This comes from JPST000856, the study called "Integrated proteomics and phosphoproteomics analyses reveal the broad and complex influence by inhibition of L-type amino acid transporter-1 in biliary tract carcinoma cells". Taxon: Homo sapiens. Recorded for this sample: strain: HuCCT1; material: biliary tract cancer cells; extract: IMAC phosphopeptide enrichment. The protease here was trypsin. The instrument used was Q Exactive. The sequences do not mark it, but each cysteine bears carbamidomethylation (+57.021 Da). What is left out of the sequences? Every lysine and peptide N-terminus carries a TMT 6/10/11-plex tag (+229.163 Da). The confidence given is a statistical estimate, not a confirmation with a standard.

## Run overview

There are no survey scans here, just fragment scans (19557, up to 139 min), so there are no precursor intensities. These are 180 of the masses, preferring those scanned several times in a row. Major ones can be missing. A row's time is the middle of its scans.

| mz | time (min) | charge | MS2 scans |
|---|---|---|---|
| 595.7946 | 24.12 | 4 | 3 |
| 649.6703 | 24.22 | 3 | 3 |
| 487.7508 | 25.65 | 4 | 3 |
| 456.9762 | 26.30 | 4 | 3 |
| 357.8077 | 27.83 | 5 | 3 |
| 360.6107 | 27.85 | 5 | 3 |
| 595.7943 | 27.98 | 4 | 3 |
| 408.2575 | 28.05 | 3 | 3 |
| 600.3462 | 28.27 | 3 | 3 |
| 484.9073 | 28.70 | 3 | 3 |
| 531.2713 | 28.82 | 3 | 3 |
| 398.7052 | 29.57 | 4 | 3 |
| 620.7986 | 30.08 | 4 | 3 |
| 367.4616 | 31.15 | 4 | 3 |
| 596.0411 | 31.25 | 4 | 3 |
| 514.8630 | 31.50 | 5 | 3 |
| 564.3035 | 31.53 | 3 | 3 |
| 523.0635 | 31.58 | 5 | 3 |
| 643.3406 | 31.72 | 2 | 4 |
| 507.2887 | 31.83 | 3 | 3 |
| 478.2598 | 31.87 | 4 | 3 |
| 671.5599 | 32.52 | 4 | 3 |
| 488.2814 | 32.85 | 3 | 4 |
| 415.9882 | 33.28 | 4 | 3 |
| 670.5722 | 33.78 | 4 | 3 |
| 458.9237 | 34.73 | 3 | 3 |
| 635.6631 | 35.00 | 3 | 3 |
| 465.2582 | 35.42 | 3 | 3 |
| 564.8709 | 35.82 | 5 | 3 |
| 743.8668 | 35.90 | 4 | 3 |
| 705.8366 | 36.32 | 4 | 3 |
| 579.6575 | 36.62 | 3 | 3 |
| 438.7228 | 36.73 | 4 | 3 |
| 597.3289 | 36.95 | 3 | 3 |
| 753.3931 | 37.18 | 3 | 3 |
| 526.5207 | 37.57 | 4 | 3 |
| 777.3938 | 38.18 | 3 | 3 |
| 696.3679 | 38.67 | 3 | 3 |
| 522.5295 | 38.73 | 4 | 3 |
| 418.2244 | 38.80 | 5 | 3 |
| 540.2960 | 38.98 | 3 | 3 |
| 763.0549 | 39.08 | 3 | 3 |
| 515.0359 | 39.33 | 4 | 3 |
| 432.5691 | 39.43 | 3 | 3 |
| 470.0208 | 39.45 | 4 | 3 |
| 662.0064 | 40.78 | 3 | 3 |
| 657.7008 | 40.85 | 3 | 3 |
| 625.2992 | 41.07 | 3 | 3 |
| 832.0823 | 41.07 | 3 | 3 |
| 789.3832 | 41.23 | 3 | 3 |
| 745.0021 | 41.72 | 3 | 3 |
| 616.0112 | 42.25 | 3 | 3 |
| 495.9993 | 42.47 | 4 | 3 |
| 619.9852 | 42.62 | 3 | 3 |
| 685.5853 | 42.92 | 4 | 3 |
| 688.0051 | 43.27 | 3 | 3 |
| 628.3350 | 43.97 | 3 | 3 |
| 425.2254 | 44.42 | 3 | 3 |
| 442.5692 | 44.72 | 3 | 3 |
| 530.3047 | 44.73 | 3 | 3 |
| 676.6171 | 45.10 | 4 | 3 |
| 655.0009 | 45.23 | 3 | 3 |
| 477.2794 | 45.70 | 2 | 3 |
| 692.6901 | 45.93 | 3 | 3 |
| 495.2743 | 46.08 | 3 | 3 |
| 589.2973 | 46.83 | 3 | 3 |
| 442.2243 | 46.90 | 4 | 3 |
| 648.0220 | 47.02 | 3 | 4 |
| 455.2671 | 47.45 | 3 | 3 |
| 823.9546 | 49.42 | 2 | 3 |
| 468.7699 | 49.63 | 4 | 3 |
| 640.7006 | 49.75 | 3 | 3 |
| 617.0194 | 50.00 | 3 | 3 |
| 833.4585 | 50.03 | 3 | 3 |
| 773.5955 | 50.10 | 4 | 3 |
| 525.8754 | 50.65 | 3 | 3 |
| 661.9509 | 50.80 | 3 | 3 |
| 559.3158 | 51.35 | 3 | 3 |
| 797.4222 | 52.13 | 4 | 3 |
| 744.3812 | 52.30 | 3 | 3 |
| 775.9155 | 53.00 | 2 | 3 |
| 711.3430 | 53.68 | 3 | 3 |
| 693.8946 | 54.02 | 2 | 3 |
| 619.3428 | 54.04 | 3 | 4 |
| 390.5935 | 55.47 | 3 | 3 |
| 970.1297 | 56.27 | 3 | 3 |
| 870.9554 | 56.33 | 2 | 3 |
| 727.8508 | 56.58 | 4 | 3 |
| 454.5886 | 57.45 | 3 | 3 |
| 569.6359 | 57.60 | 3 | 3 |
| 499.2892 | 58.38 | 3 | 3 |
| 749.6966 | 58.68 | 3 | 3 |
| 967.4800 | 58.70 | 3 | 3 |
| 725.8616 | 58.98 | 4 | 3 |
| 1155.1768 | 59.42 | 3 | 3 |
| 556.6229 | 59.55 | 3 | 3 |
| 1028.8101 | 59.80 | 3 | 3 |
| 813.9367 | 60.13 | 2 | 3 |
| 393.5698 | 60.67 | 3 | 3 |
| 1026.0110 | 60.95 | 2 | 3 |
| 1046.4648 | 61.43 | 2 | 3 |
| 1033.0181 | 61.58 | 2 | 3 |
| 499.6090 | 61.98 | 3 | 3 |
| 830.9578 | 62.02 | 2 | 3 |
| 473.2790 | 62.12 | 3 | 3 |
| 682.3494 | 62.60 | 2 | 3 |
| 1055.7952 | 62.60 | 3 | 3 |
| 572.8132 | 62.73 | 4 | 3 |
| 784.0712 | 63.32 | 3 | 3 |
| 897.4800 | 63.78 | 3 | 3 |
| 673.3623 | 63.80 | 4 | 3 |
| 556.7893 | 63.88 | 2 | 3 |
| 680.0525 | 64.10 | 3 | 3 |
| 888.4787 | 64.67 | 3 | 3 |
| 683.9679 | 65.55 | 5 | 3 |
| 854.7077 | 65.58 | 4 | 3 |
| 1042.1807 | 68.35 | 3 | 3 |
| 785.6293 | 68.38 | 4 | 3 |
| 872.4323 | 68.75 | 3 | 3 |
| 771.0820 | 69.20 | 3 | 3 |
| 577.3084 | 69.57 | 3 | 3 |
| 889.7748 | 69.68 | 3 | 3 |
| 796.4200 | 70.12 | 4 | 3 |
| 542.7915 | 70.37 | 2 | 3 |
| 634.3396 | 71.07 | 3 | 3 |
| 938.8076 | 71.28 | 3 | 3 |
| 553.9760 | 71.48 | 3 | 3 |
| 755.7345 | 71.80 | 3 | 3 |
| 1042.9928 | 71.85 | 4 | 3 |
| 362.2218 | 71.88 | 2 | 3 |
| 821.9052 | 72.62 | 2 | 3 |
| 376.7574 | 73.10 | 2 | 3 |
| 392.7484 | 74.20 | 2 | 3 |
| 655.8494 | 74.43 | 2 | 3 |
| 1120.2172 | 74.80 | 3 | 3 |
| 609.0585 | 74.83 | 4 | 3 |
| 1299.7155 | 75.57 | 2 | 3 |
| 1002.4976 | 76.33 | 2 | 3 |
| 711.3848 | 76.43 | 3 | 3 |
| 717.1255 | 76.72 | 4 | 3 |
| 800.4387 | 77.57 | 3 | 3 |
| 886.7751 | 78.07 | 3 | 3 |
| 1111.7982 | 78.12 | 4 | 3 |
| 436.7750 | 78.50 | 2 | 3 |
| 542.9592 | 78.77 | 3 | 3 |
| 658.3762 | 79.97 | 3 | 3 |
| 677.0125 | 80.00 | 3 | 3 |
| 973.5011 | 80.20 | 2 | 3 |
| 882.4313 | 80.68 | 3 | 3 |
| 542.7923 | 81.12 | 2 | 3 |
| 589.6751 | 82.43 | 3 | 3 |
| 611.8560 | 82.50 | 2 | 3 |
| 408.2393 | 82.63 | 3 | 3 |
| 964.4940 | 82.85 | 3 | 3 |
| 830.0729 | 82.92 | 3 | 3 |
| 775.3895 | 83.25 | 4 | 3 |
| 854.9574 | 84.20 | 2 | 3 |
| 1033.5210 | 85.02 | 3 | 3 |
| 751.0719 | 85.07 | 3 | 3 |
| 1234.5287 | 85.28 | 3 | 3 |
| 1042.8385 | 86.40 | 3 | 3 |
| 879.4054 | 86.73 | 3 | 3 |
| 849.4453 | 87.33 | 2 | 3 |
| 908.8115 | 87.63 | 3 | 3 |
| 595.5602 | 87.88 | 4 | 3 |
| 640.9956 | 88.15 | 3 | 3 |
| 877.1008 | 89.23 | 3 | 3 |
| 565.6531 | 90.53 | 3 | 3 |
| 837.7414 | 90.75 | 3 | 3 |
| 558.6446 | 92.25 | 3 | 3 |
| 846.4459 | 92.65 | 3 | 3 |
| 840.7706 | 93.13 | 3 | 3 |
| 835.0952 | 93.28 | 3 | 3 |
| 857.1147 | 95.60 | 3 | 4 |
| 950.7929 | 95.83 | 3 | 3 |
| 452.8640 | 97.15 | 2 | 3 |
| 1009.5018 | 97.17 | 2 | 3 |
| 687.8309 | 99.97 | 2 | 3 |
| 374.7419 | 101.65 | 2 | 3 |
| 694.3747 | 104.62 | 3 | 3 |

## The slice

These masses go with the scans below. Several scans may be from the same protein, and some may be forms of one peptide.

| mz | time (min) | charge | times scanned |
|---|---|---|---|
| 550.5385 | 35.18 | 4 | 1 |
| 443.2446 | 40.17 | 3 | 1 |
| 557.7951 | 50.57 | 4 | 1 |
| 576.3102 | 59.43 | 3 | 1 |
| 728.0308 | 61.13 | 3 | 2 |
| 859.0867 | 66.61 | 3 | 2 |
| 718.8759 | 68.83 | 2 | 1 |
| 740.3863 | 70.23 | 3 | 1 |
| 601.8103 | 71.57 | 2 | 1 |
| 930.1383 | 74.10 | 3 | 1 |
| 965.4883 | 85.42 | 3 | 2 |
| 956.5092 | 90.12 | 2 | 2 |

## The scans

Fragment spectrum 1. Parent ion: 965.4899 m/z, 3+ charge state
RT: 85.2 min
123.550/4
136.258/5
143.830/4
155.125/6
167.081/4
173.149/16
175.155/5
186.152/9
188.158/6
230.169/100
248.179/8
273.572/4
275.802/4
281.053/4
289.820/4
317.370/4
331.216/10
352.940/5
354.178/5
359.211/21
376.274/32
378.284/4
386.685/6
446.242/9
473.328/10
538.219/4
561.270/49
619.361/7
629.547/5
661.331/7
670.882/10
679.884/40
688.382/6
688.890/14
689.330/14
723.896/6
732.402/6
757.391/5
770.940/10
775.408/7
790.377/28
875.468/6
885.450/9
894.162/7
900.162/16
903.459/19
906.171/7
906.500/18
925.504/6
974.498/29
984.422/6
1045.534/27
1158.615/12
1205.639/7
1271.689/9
Best candidate: ESDQTLAALLS[Phospho]PKESS[Phospho]GGEK
Assignment confidence: very likely
Next best: ESDQTLAALLS[Phospho]PKES[Phospho]SGGEK [long shot]
Source protein: Protein SON (SON, P18583)
Ions assigned, taking the likeliest candidate:
- 376.274: y1
- 619.361: y4
- 359.211: b1
- 446.242: b2
- 561.270: b3
- 689.330: b4
- 790.377: b5
- 903.459: b6
- 974.498: b7
- 1045.534: b8
- 1158.615: b9
- 1271.689: b10
- 688.382: y5-98
- 775.408: y6-98
- 984.422: y7-18
- 679.884: y9-98^2
- 885.450: b6-18
- 331.216: a1
- 661.331: a4
- 875.468: a6
- 230.169: cleaved tag

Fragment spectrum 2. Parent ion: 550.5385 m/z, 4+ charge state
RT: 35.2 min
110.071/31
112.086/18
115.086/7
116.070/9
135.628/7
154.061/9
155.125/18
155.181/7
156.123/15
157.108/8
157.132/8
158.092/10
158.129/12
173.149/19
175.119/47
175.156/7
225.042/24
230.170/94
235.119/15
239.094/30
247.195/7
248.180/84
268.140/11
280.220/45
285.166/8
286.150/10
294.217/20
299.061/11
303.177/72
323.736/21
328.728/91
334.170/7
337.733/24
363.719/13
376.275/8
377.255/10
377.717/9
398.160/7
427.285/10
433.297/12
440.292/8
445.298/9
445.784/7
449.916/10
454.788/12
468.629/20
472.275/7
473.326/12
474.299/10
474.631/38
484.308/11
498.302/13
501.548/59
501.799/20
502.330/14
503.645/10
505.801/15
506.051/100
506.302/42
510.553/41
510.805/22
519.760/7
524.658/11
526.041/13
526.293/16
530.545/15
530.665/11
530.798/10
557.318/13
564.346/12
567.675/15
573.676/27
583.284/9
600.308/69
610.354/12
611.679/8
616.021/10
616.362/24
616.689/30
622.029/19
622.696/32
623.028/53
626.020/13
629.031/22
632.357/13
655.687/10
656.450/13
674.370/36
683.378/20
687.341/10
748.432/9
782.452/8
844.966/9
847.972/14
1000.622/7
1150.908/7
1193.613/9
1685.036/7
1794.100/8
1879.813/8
Best candidate: KS[Phospho]PHS[Phospho]KSPAEQR
Assignment confidence: likely
Next best: KS[Phospho]PHSKS[Phospho]PAEQR [long shot]
Source protein: Serine/threonine-protein kinase A-Raf (ARAF, P10398)
Ions assigned, taking the likeliest candidate:
- 175.119: y1
- 303.177: y2
- 600.308: y5
- 687.341: y6
- 294.217: b1^2
- 377.717: b2^2
- 157.108: y1-18
- 158.092: y1-17
- 285.166: y2-18
- 286.150: y2-17
- 583.284: y5-17
- 557.318: y8-98^2
- 674.370: y10-98^2
- 656.450: b2-98
- 328.728: b2-98^2
- 377.255: b3-98^2
- 445.784: b4-98^2
- 526.041: precursor-98^4
- 110.071: immonium H
- 112.086: immonium R-17
- 230.170: cleaved tag
- 526.293: precursor-98^4 13C

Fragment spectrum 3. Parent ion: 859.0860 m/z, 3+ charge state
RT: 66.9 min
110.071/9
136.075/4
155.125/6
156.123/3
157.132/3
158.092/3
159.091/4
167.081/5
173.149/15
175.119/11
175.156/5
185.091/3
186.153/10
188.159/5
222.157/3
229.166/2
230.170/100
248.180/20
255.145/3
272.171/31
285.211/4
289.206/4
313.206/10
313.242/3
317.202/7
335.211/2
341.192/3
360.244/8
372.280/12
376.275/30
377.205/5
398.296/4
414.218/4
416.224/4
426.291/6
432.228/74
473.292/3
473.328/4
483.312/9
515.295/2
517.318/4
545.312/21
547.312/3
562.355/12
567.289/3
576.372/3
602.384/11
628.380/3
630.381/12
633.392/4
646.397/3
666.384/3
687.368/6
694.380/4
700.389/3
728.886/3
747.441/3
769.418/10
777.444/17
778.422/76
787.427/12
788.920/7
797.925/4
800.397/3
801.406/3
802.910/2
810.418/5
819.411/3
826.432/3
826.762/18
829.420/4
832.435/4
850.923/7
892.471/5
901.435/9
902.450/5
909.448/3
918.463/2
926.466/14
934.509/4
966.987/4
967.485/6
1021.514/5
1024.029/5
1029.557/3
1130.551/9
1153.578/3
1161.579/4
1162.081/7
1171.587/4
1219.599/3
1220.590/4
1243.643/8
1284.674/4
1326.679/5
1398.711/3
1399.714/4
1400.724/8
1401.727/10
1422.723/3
Best candidate: SDLPGSDKDT[Phospho]EDGSAWK
Assignment confidence: near certain
Source protein: Isoform 3 of Na(+)/H(+) exchange regulatory cofactor NHE-RF2 (NHERF2, Q15599-3) (or a close relative)
Ions assigned:
- 376.275: y1
- 562.355: y2
- 633.392: y3
- 777.444: y5
- 892.471: y6
- 1021.514: y7
- 317.202: b1
- 432.228: b2
- 545.312: b3
- 687.368: b9^2
- 788.920: y10-98^2
- 918.463: y13-98^2
- 966.987: y14-98^2
- 414.218: b2-18
- 728.886: b10-98^2
- 850.923: b12-98^2
- 289.206: a1
- 517.318: a3
- 826.432: precursor-98^3
- 829.420: int. PGSDKD
- 159.091: immonium W
- 230.170: cleaved tag
- 967.485: y14-98^2 13C

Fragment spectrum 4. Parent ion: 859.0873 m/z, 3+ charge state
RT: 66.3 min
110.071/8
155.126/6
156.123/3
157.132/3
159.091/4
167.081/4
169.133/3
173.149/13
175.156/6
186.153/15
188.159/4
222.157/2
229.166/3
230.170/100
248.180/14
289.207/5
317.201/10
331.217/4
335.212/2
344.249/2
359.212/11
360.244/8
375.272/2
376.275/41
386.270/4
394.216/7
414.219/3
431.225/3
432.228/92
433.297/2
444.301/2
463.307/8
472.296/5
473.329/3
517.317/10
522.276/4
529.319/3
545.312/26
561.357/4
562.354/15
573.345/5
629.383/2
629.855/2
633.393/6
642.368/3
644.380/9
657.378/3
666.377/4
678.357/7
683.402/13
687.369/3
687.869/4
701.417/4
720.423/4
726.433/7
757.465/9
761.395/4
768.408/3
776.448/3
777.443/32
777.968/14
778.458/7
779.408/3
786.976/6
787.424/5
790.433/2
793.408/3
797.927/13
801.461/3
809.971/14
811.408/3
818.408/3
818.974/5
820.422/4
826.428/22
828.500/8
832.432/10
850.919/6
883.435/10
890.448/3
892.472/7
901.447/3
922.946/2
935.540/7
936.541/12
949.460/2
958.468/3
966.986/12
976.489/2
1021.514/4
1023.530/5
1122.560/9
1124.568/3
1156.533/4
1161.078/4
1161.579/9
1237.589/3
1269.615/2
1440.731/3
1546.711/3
Same precursor as scan 3. A modification may sit on another residue here, which would move the fragments between the two sites. Recurring here: scan 3's b2, b3, y1, y2, y3, y5, y6 and y7.
Best candidate: SDLPGS[Phospho]DKDTEDGSAWK
Assignment confidence: near certain
Source protein: Isoform 3 of Na(+)/H(+) exchange regulatory cofactor NHE-RF2 (NHERF2, Q15599-3) (or a close relative)
Ions assigned:
- 376.275: y1
- 562.354: y2
- 633.393: y3
- 720.423: y4
- 777.443: y5
- 892.472: y6
- 1021.514: y7
- 1122.560: y8
- 1237.589: y9
- 797.927: y10^2
- 317.201: b1
- 432.228: b2
- 545.312: b3
- 642.368: b4
- 966.986: y14-98^2
- 1023.530: y15-98^2
- 414.219: b2-18
- 768.408: b6-98
- 883.435: b7-98
- 678.357: b9-98^2
- 793.408: b11-98^2
- 850.919: b12-98^2
- 922.946: b14-98^2
- 958.468: b15-98^2
- 289.207: a1
- 517.317: a3
- 826.428: precursor-98^3
- 159.091: immonium W
- 230.170: cleaved tag

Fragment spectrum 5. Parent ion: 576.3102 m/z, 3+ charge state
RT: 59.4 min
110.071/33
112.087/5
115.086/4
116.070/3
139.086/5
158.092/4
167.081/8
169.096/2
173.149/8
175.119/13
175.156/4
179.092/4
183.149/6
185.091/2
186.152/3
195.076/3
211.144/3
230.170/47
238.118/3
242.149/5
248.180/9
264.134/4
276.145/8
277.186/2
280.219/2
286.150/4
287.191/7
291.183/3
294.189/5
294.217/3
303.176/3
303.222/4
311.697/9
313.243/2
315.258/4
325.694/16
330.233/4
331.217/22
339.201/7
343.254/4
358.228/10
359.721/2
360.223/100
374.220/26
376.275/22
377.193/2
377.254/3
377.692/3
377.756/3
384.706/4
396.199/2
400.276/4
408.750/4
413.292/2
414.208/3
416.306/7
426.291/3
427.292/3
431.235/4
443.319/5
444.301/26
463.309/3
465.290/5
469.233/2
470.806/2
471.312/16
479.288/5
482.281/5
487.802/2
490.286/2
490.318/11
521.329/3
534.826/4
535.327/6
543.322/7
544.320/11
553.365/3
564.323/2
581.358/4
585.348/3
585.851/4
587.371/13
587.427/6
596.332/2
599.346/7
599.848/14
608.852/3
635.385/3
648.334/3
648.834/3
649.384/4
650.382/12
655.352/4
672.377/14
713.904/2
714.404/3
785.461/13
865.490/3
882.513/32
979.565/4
Best candidate: TLHS[Phospho]PPLQLQQR
Assignment confidence: near certain
Source protein: Inositol hexakisphosphate and diphosphoinositol-pentakisphosphate kinase 1 (PPIP5K1, Q6PFW1)
Ions assigned:
- 175.119: y1
- 303.176: y2
- 431.235: y3
- 544.320: y4
- 672.377: y5
- 785.461: y6
- 882.513: y7
- 979.565: y8
- 490.286: y8^2
- 331.217: b1
- 444.301: b2
- 581.358: b3
- 291.183: b3^2
- 158.092: y1-17
- 286.150: y2-17
- 414.208: y3-17
- 655.352: y5-17
- 865.490: y7-17
- 426.291: b2-18
- 650.382: b4-98
- 325.694: b4-98^2
- 374.220: b5-98^2
- 479.288: b7-98^2
- 543.322: b8-98^2
- 303.222: a1
- 416.306: a2
- 553.365: a3
- 339.201: int. PLQ
- 110.071: immonium H
- 112.087: immonium R-17
- 230.170: cleaved tag

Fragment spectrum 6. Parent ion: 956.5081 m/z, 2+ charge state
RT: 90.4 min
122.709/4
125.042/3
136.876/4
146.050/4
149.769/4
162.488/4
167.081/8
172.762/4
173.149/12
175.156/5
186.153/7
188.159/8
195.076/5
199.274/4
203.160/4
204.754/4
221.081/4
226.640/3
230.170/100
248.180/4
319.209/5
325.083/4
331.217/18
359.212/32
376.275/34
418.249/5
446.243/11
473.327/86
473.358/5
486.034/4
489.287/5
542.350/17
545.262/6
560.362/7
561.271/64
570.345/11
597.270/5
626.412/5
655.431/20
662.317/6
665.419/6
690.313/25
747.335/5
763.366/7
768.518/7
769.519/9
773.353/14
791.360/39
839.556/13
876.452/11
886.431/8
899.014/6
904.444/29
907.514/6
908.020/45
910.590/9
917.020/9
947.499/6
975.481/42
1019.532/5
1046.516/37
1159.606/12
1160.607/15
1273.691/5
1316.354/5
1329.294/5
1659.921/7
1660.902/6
Best candidate: ESDQTLAALLS[Phospho]PK picked at isotope +1
Assignment confidence: long shot
Next best: ESDQ[Deamidated]T[Phospho]LAALLSPK [long shot]
Source protein: Protein SON (SON, P18583), if the peptide is right
Ions assigned, taking the likeliest candidate:
- 376.275: y1
- 473.327: y2
- 359.212: b1
- 446.243: b2
- 561.271: b3
- 542.350: y3-98
- 655.431: y4-98
- 768.518: y5-98
- 839.556: y6-98
- 910.590: y7-98
- 773.353: b5-17
- 886.431: b6-17
- 331.217: a1
- 418.249: a2
- 947.499: precursor-17^2
- 230.170: cleaved tag
- 769.519: y5-98 13C

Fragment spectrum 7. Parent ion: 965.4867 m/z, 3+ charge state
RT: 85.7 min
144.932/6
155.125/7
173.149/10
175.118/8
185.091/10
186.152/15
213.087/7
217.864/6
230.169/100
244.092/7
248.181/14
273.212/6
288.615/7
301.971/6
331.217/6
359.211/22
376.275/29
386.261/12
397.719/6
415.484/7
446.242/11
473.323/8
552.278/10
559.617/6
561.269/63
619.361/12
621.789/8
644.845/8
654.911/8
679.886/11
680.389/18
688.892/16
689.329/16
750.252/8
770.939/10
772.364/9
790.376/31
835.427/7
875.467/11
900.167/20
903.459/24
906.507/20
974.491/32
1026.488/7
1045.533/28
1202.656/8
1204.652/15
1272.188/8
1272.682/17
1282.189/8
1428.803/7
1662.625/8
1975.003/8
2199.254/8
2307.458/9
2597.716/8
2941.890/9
Same precursor as scan 1. Recurring here: scan 1's b3, b4, b5, b6, b7, b8, y1 and y4.
Best candidate: ESDQTLAALLS[Phospho]PKESS[Phospho]GGEK
Assignment confidence: toss-up
Next best: ESDQTLAALLS[Phospho]PKES[Phospho]SGGEK [toss-up]
Source protein: Protein SON (SON, P18583)
Ions assigned, taking the likeliest candidate:
- 376.275: y1
- 619.361: y4
- 359.211: b1
- 446.242: b2
- 561.269: b3
- 689.329: b4
- 790.376: b5
- 903.459: b6
- 974.491: b7
- 1045.533: b8
- 679.886: y9-98^2
- 772.364: b5-18
- 331.217: a1
- 875.467: a6
- 244.092: int. GGE
- 230.169: cleaved tag
- 680.389: y9-98^2 13C

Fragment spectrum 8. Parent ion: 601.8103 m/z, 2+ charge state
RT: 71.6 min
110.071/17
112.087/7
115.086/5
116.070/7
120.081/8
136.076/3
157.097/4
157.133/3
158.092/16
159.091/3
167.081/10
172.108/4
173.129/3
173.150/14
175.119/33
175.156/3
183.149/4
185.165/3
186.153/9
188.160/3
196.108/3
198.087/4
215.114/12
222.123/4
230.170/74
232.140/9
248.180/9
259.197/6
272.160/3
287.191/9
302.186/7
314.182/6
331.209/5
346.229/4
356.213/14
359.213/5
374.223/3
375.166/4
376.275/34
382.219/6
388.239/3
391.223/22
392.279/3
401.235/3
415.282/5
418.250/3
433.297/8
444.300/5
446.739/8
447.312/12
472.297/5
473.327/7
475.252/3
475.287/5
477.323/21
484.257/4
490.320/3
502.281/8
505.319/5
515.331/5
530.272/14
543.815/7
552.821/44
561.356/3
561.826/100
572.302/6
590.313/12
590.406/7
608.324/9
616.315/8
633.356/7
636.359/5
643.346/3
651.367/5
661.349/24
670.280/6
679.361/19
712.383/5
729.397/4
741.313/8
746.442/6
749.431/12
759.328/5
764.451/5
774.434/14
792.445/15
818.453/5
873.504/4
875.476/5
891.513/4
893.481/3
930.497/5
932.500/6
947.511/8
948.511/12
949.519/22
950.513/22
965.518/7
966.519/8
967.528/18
Best candidate: GS[Phospho]FSALVGR
Assignment confidence: near certain
Source protein: Cullin-4A (CUL4A, Q13619)
Ions assigned:
- 175.119: y1
- 232.140: y2
- 331.209: y3
- 515.331: y5
- 749.431: y7
- 287.191: b1
- 759.328: b5
- 158.092: y1-17
- 215.114: y2-17
- 314.182: y3-17
- 818.453: y8-98
- 356.213: b2-98
- 590.313: b4-98
- 670.280: b4-18
- 661.349: b5-98
- 741.313: b5-18
- 774.434: b6-98
- 873.504: b7-98
- 259.197: a1
- 552.821: precursor-98^2
- 272.160: int. SAL
- 112.087: immonium R-17
- 120.081: immonium F
- 230.170: cleaved tag

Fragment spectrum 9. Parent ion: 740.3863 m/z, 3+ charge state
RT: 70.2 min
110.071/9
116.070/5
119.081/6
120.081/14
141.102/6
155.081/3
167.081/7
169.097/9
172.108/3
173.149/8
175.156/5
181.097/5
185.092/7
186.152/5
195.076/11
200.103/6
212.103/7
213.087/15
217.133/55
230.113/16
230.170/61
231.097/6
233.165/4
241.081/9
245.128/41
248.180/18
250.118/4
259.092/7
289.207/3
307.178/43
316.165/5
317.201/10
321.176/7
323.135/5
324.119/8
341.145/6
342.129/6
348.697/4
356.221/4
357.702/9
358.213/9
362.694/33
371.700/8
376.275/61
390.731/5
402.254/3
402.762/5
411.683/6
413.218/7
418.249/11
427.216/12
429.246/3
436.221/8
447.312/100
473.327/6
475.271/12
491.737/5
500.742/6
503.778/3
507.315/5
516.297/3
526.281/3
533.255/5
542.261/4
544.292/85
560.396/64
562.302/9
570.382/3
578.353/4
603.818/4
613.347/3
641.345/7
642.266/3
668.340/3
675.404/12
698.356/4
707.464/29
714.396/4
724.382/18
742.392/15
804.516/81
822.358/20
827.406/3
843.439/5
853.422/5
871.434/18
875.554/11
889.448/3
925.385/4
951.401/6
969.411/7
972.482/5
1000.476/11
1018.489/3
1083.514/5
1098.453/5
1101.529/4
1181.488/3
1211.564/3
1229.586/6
Best candidate: no confident match

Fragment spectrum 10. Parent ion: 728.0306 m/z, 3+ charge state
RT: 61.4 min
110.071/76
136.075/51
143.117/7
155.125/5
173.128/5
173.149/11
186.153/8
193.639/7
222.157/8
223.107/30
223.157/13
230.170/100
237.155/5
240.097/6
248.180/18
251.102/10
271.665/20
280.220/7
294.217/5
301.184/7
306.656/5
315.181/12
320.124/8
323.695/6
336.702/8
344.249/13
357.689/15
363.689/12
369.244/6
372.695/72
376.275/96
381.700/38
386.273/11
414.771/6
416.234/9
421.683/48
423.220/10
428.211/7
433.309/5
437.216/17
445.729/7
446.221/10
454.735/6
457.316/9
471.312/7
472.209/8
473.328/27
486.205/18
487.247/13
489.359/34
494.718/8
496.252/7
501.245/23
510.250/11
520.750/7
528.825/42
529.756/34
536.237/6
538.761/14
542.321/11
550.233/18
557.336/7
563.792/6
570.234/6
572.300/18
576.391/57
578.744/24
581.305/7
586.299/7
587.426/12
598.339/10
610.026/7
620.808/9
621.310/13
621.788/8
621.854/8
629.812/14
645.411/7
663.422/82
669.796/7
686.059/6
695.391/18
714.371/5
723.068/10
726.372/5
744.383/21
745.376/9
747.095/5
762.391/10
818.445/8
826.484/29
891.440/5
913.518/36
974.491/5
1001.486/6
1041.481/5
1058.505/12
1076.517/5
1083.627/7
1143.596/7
Best candidate: RSS[Phospho]SDEQGLSYSSLK
Assignment confidence: likely
Next best: RS[Phospho]SSDEQGLSYSSLK [long shot]; RSSS[Phospho]DEQGLSYSSLK [long shot]
Source protein: Interleukin-1 receptor accessory protein (IL1RAP, Q9NPH3)
Ions assigned, taking the likeliest candidate:
- 376.275: y1
- 489.359: y2
- 576.391: y3
- 663.422: y4
- 826.484: y5
- 913.518: y6
- 1083.627: y8
- 386.273: b1
- 193.639: b1^2
- 237.155: b2^2
- 421.683: b5^2
- 486.205: b6^2
- 550.233: b7^2
- 578.744: b8^2
- 645.411: y4-18
- 271.665: b3-98^2
- 315.181: b4-98^2
- 744.383: b5-98
- 372.695: b5-98^2
- 437.216: b6-98^2
- 1001.486: b7-98
- 501.245: b7-98^2
- 1058.505: b8-98
- 529.756: b8-98^2
- 570.234: b8-17^2
- 586.299: b9-98^2
- 629.812: b10-98^2
- 669.796: b10-18^2
- 223.107: int. SY-28
- 251.102: int. SY
- 428.211: int. EQGL
- 136.075: immonium Y
- 230.170: cleaved tag

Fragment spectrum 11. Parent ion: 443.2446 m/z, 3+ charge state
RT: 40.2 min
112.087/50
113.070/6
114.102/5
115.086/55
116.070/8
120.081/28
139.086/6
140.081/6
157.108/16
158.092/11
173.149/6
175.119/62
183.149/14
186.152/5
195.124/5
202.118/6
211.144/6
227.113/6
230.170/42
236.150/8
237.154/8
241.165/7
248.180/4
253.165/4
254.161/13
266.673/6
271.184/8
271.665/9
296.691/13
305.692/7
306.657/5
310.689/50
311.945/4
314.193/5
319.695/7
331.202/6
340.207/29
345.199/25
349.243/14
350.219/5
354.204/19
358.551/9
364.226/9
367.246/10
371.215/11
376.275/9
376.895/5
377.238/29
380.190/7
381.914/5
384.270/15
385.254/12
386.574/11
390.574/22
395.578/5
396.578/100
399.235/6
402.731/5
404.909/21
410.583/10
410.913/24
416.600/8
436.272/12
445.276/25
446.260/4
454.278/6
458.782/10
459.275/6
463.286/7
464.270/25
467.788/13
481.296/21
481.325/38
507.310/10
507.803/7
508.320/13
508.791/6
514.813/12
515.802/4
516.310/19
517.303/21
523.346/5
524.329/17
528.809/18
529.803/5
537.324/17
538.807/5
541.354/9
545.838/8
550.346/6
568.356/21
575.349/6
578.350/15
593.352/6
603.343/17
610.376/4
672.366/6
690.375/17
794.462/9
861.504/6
Best candidate: FSRS[Phospho]PIRR
Assignment confidence: near certain
Source protein: Protein SON (SON, P18583)
Ions assigned:
- 175.119: y1
- 541.354: y4
- 271.184: y4^2
- 377.238: b1
- 464.270: b2
- 310.689: b3^2
- 157.108: y1-18
- 158.092: y1-17
- 314.193: y2-17
- 523.346: y4-18
- 524.329: y4-17
- 610.376: y5-98
- 305.692: y5-98^2
- 446.260: b2-18
- 603.343: b3-17
- 345.199: b4-98^2
- 349.243: a1
- 436.272: a2
- 410.583: precursor-98^3
- 367.246: int. PIR
- 112.087: immonium R-17
- 120.081: immonium F
- 230.170: cleaved tag

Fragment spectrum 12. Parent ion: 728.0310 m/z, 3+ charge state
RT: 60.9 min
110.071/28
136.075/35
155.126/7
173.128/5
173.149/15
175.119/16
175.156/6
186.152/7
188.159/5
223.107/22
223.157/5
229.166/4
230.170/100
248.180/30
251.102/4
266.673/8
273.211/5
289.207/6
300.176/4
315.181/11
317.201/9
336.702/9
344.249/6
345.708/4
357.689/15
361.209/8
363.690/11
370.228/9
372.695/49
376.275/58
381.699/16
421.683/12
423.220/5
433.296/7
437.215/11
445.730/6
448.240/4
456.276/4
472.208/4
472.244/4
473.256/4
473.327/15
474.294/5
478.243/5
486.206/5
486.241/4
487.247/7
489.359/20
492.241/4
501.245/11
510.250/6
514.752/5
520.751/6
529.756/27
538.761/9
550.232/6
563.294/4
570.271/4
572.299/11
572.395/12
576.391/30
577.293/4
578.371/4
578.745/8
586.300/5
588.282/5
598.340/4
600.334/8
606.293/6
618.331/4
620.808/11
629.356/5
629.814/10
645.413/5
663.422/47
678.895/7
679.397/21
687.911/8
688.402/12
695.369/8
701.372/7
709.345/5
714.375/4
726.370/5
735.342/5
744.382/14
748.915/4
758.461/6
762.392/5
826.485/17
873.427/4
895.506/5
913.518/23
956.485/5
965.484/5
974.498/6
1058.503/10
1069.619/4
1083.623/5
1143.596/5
Best candidate: RSSS[Phospho]DEQGLSYSSLK
Assignment confidence: likely
Next best: RSS[Phospho]SDEQGLSYSSLK [long shot]
Source protein: Interleukin-1 receptor accessory protein (IL1RAP, Q9NPH3)
Ions assigned, taking the likeliest candidate:
- 376.275: y1
- 489.359: y2
- 576.391: y3
- 663.422: y4
- 826.485: y5
- 913.518: y6
- 1083.623: y8
- 421.683: b5^2
- 486.206: b6^2
- 550.232: b7^2
- 578.745: b8^2
- 645.413: y4-18
- 895.506: y6-18
- 456.276: b2-17
- 629.356: b4-98
- 315.181: b4-98^2
- 744.382: b5-98
- 372.695: b5-98^2
- 873.427: b6-98
- 437.215: b6-98^2
- 501.245: b7-98^2
- 1058.503: b8-98
- 529.756: b8-98^2
- 586.300: b9-98^2
- 629.814: b10-98^2
- 695.369: precursor-98^3
- 223.107: int. SY-28
- 251.102: int. SY
- 136.075: immonium Y
- 230.170: cleaved tag

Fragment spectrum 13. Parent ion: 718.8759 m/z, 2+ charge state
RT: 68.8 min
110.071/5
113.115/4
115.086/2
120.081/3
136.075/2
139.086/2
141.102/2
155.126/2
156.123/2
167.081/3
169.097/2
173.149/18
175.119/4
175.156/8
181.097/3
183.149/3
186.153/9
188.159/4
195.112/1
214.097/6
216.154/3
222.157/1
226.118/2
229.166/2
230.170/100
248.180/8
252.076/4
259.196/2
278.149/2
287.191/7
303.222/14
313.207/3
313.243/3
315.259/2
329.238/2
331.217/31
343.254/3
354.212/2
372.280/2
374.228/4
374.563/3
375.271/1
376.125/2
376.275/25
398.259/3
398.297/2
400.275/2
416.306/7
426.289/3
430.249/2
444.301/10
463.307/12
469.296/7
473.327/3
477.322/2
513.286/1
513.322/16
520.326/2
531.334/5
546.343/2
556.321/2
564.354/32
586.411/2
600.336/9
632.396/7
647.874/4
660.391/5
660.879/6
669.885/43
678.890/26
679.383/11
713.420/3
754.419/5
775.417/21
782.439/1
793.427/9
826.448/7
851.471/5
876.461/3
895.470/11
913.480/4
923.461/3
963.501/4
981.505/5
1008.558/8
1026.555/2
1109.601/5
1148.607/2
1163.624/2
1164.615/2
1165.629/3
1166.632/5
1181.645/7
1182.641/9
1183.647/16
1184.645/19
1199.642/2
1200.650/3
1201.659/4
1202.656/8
Best candidate: TLS[Phospho]FDTSK
Assignment confidence: near certain
Source protein: Rab11 family-interacting protein 2 (RAB11FIP2, Q7L804)
Ions assigned:
- 376.275: y1
- 463.307: y2
- 564.354: y3
- 679.383: y4
- 826.448: y5
- 331.217: b1
- 444.301: b2
- 546.343: y3-18
- 895.470: y6-98
- 1008.558: y7-98
- 426.289: b2-18
- 513.322: b3-98
- 660.391: b4-98
- 775.417: b5-98
- 876.461: b6-98
- 963.501: b7-98
- 303.222: a1
- 416.306: a2
- 669.885: precursor-98^2
- 120.081: immonium F
- 230.170: cleaved tag

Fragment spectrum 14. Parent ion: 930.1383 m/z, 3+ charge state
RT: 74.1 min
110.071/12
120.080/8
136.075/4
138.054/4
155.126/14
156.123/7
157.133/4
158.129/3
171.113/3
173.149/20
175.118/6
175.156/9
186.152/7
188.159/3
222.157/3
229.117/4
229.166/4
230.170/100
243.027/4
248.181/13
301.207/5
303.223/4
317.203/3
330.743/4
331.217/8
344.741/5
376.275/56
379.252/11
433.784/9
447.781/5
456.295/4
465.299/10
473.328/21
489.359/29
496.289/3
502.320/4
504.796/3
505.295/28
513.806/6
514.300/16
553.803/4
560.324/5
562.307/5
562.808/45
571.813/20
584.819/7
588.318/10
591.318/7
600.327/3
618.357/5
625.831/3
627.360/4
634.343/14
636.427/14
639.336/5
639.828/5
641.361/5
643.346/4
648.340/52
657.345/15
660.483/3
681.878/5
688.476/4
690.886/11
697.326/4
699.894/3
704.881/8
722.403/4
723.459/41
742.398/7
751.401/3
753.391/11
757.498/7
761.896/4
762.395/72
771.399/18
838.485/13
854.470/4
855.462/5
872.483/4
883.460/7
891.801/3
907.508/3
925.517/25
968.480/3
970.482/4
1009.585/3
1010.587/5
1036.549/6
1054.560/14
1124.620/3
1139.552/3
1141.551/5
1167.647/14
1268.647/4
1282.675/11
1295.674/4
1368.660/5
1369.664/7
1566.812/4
Best candidate: TKS[Phospho]HDDGNIDLESDSFLK
Assignment confidence: near certain
Source protein: Protein SON (SON, P18583)
Ions assigned:
- 376.275: y1
- 489.359: y2
- 636.427: y3
- 723.459: y4
- 838.485: y5
- 925.517: y6
- 1054.560: y7
- 1167.647: y8
- 1282.675: y9
- 1566.812: y12
- 331.217: b1
- 688.476: b2
- 344.741: b2^2
- 697.326: b8^2
- 907.508: y6-18
- 1036.549: y7-18
- 757.498: b3-98
- 379.252: b3-98^2
- 447.781: b4-98^2
- 1009.585: b5-98
- 505.295: b5-98^2
- 562.808: b6-98^2
- 591.318: b7-98^2
- 1295.674: b8-98
- 648.340: b8-98^2
- 704.881: b9-98^2
- 762.395: b10-98^2
- 883.460: b12-98^2
- 303.223: a1
- 660.483: a2
- 229.117: int. ID
- 110.071: immonium H
- 120.080: immonium F
- 230.170: cleaved tag

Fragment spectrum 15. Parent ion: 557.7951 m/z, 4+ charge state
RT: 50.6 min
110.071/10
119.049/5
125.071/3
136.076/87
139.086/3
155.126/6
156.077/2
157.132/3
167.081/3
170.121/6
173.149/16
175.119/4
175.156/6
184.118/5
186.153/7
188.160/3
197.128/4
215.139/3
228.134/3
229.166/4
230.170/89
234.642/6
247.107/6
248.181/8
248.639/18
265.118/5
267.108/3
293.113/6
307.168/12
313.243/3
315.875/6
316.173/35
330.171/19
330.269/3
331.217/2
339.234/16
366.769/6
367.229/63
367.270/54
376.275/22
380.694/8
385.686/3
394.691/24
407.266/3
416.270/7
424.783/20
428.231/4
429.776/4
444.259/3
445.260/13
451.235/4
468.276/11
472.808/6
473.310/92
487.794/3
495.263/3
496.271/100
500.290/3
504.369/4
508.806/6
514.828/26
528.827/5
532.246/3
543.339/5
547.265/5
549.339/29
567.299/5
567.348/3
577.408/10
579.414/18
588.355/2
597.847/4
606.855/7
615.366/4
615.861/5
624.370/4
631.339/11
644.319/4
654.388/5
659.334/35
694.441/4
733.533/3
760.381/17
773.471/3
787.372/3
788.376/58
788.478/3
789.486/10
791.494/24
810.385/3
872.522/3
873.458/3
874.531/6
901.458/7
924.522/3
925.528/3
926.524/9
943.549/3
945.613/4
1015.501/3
Best candidate: HEYELNST[Phospho]PDKK
Assignment confidence: very likely
Next best: HEYELNS[Phospho]TPDKK [long shot]
Source protein: Protein TASOR (TASOR, Q9UK61)
Ions assigned, taking the likeliest candidate:
- 376.275: y1
- 733.533: y2
- 367.270: y2^2
- 424.783: y3^2
- 945.613: y4
- 473.310: y4^2
- 315.875: y4^3
- 367.229: b1
- 184.118: b1^2
- 496.271: b2
- 248.639: b2^2
- 659.334: b3
- 330.171: b3^2
- 788.376: b4
- 394.691: b4^2
- 901.458: b5
- 451.235: b5^2
- 1015.501: b6
- 416.270: y3-17^2
- 514.828: y5-98^2
- 615.366: y7-98^2
- 385.686: b4-18^2
- 339.234: a1
- 468.276: a2
- 631.339: a3
- 760.381: a4
- 228.134: int. LN
- 265.118: int. EY-28
- 293.113: int. EY
- 110.071: immonium H
- 136.076: immonium Y
- 230.170: cleaved tag

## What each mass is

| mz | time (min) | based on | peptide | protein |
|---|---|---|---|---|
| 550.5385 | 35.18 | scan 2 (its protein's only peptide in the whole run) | KS[Phospho]PHS[Phospho]KSPAEQR (site uncertain) | ARAF (rests on one peptide) |
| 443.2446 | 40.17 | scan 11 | FSRS[Phospho]PIRR | SON |
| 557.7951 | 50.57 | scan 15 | HEYELNST[Phospho]PDKK (site uncertain) | TASOR |
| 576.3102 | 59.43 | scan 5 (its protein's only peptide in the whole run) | TLHS[Phospho]PPLQLQQR | PPIP5K1 (rests on one peptide) |
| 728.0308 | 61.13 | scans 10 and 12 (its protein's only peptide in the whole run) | RSS[Phospho]SDEQGLSYSSLK (site uncertain) | IL1RAP (rests on one peptide) |
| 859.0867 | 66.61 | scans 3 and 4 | SDLPGS[Phospho]DKDTEDGSAWK | NHERF2 (or a close relative) |
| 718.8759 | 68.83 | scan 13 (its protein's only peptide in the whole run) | TLS[Phospho]FDTSK | RAB11FIP2 (rests on one peptide) |
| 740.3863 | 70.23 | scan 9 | unknown | - |
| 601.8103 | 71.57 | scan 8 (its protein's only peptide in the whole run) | GS[Phospho]FSALVGR | CUL4A (rests on one peptide) |
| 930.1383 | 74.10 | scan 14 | TKS[Phospho]HDDGNIDLESDSFLK | SON |
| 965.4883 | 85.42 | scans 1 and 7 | ESDQTLAALLS[Phospho]PKESS[Phospho]GGEK (site uncertain) | SON |
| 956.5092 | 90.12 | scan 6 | ESDQTLAALLS[Phospho]PK picked at isotope +1 (only a guess) | SON, if the peptide is right |

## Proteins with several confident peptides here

- Scans 1, 7, 11 and 14: 3 peptides of Protein SON (SON, P18583). These scans cover residues 140-157, 1687-1706 and 2028-2035 of its 2426 residues. Scan 6 may belong here too.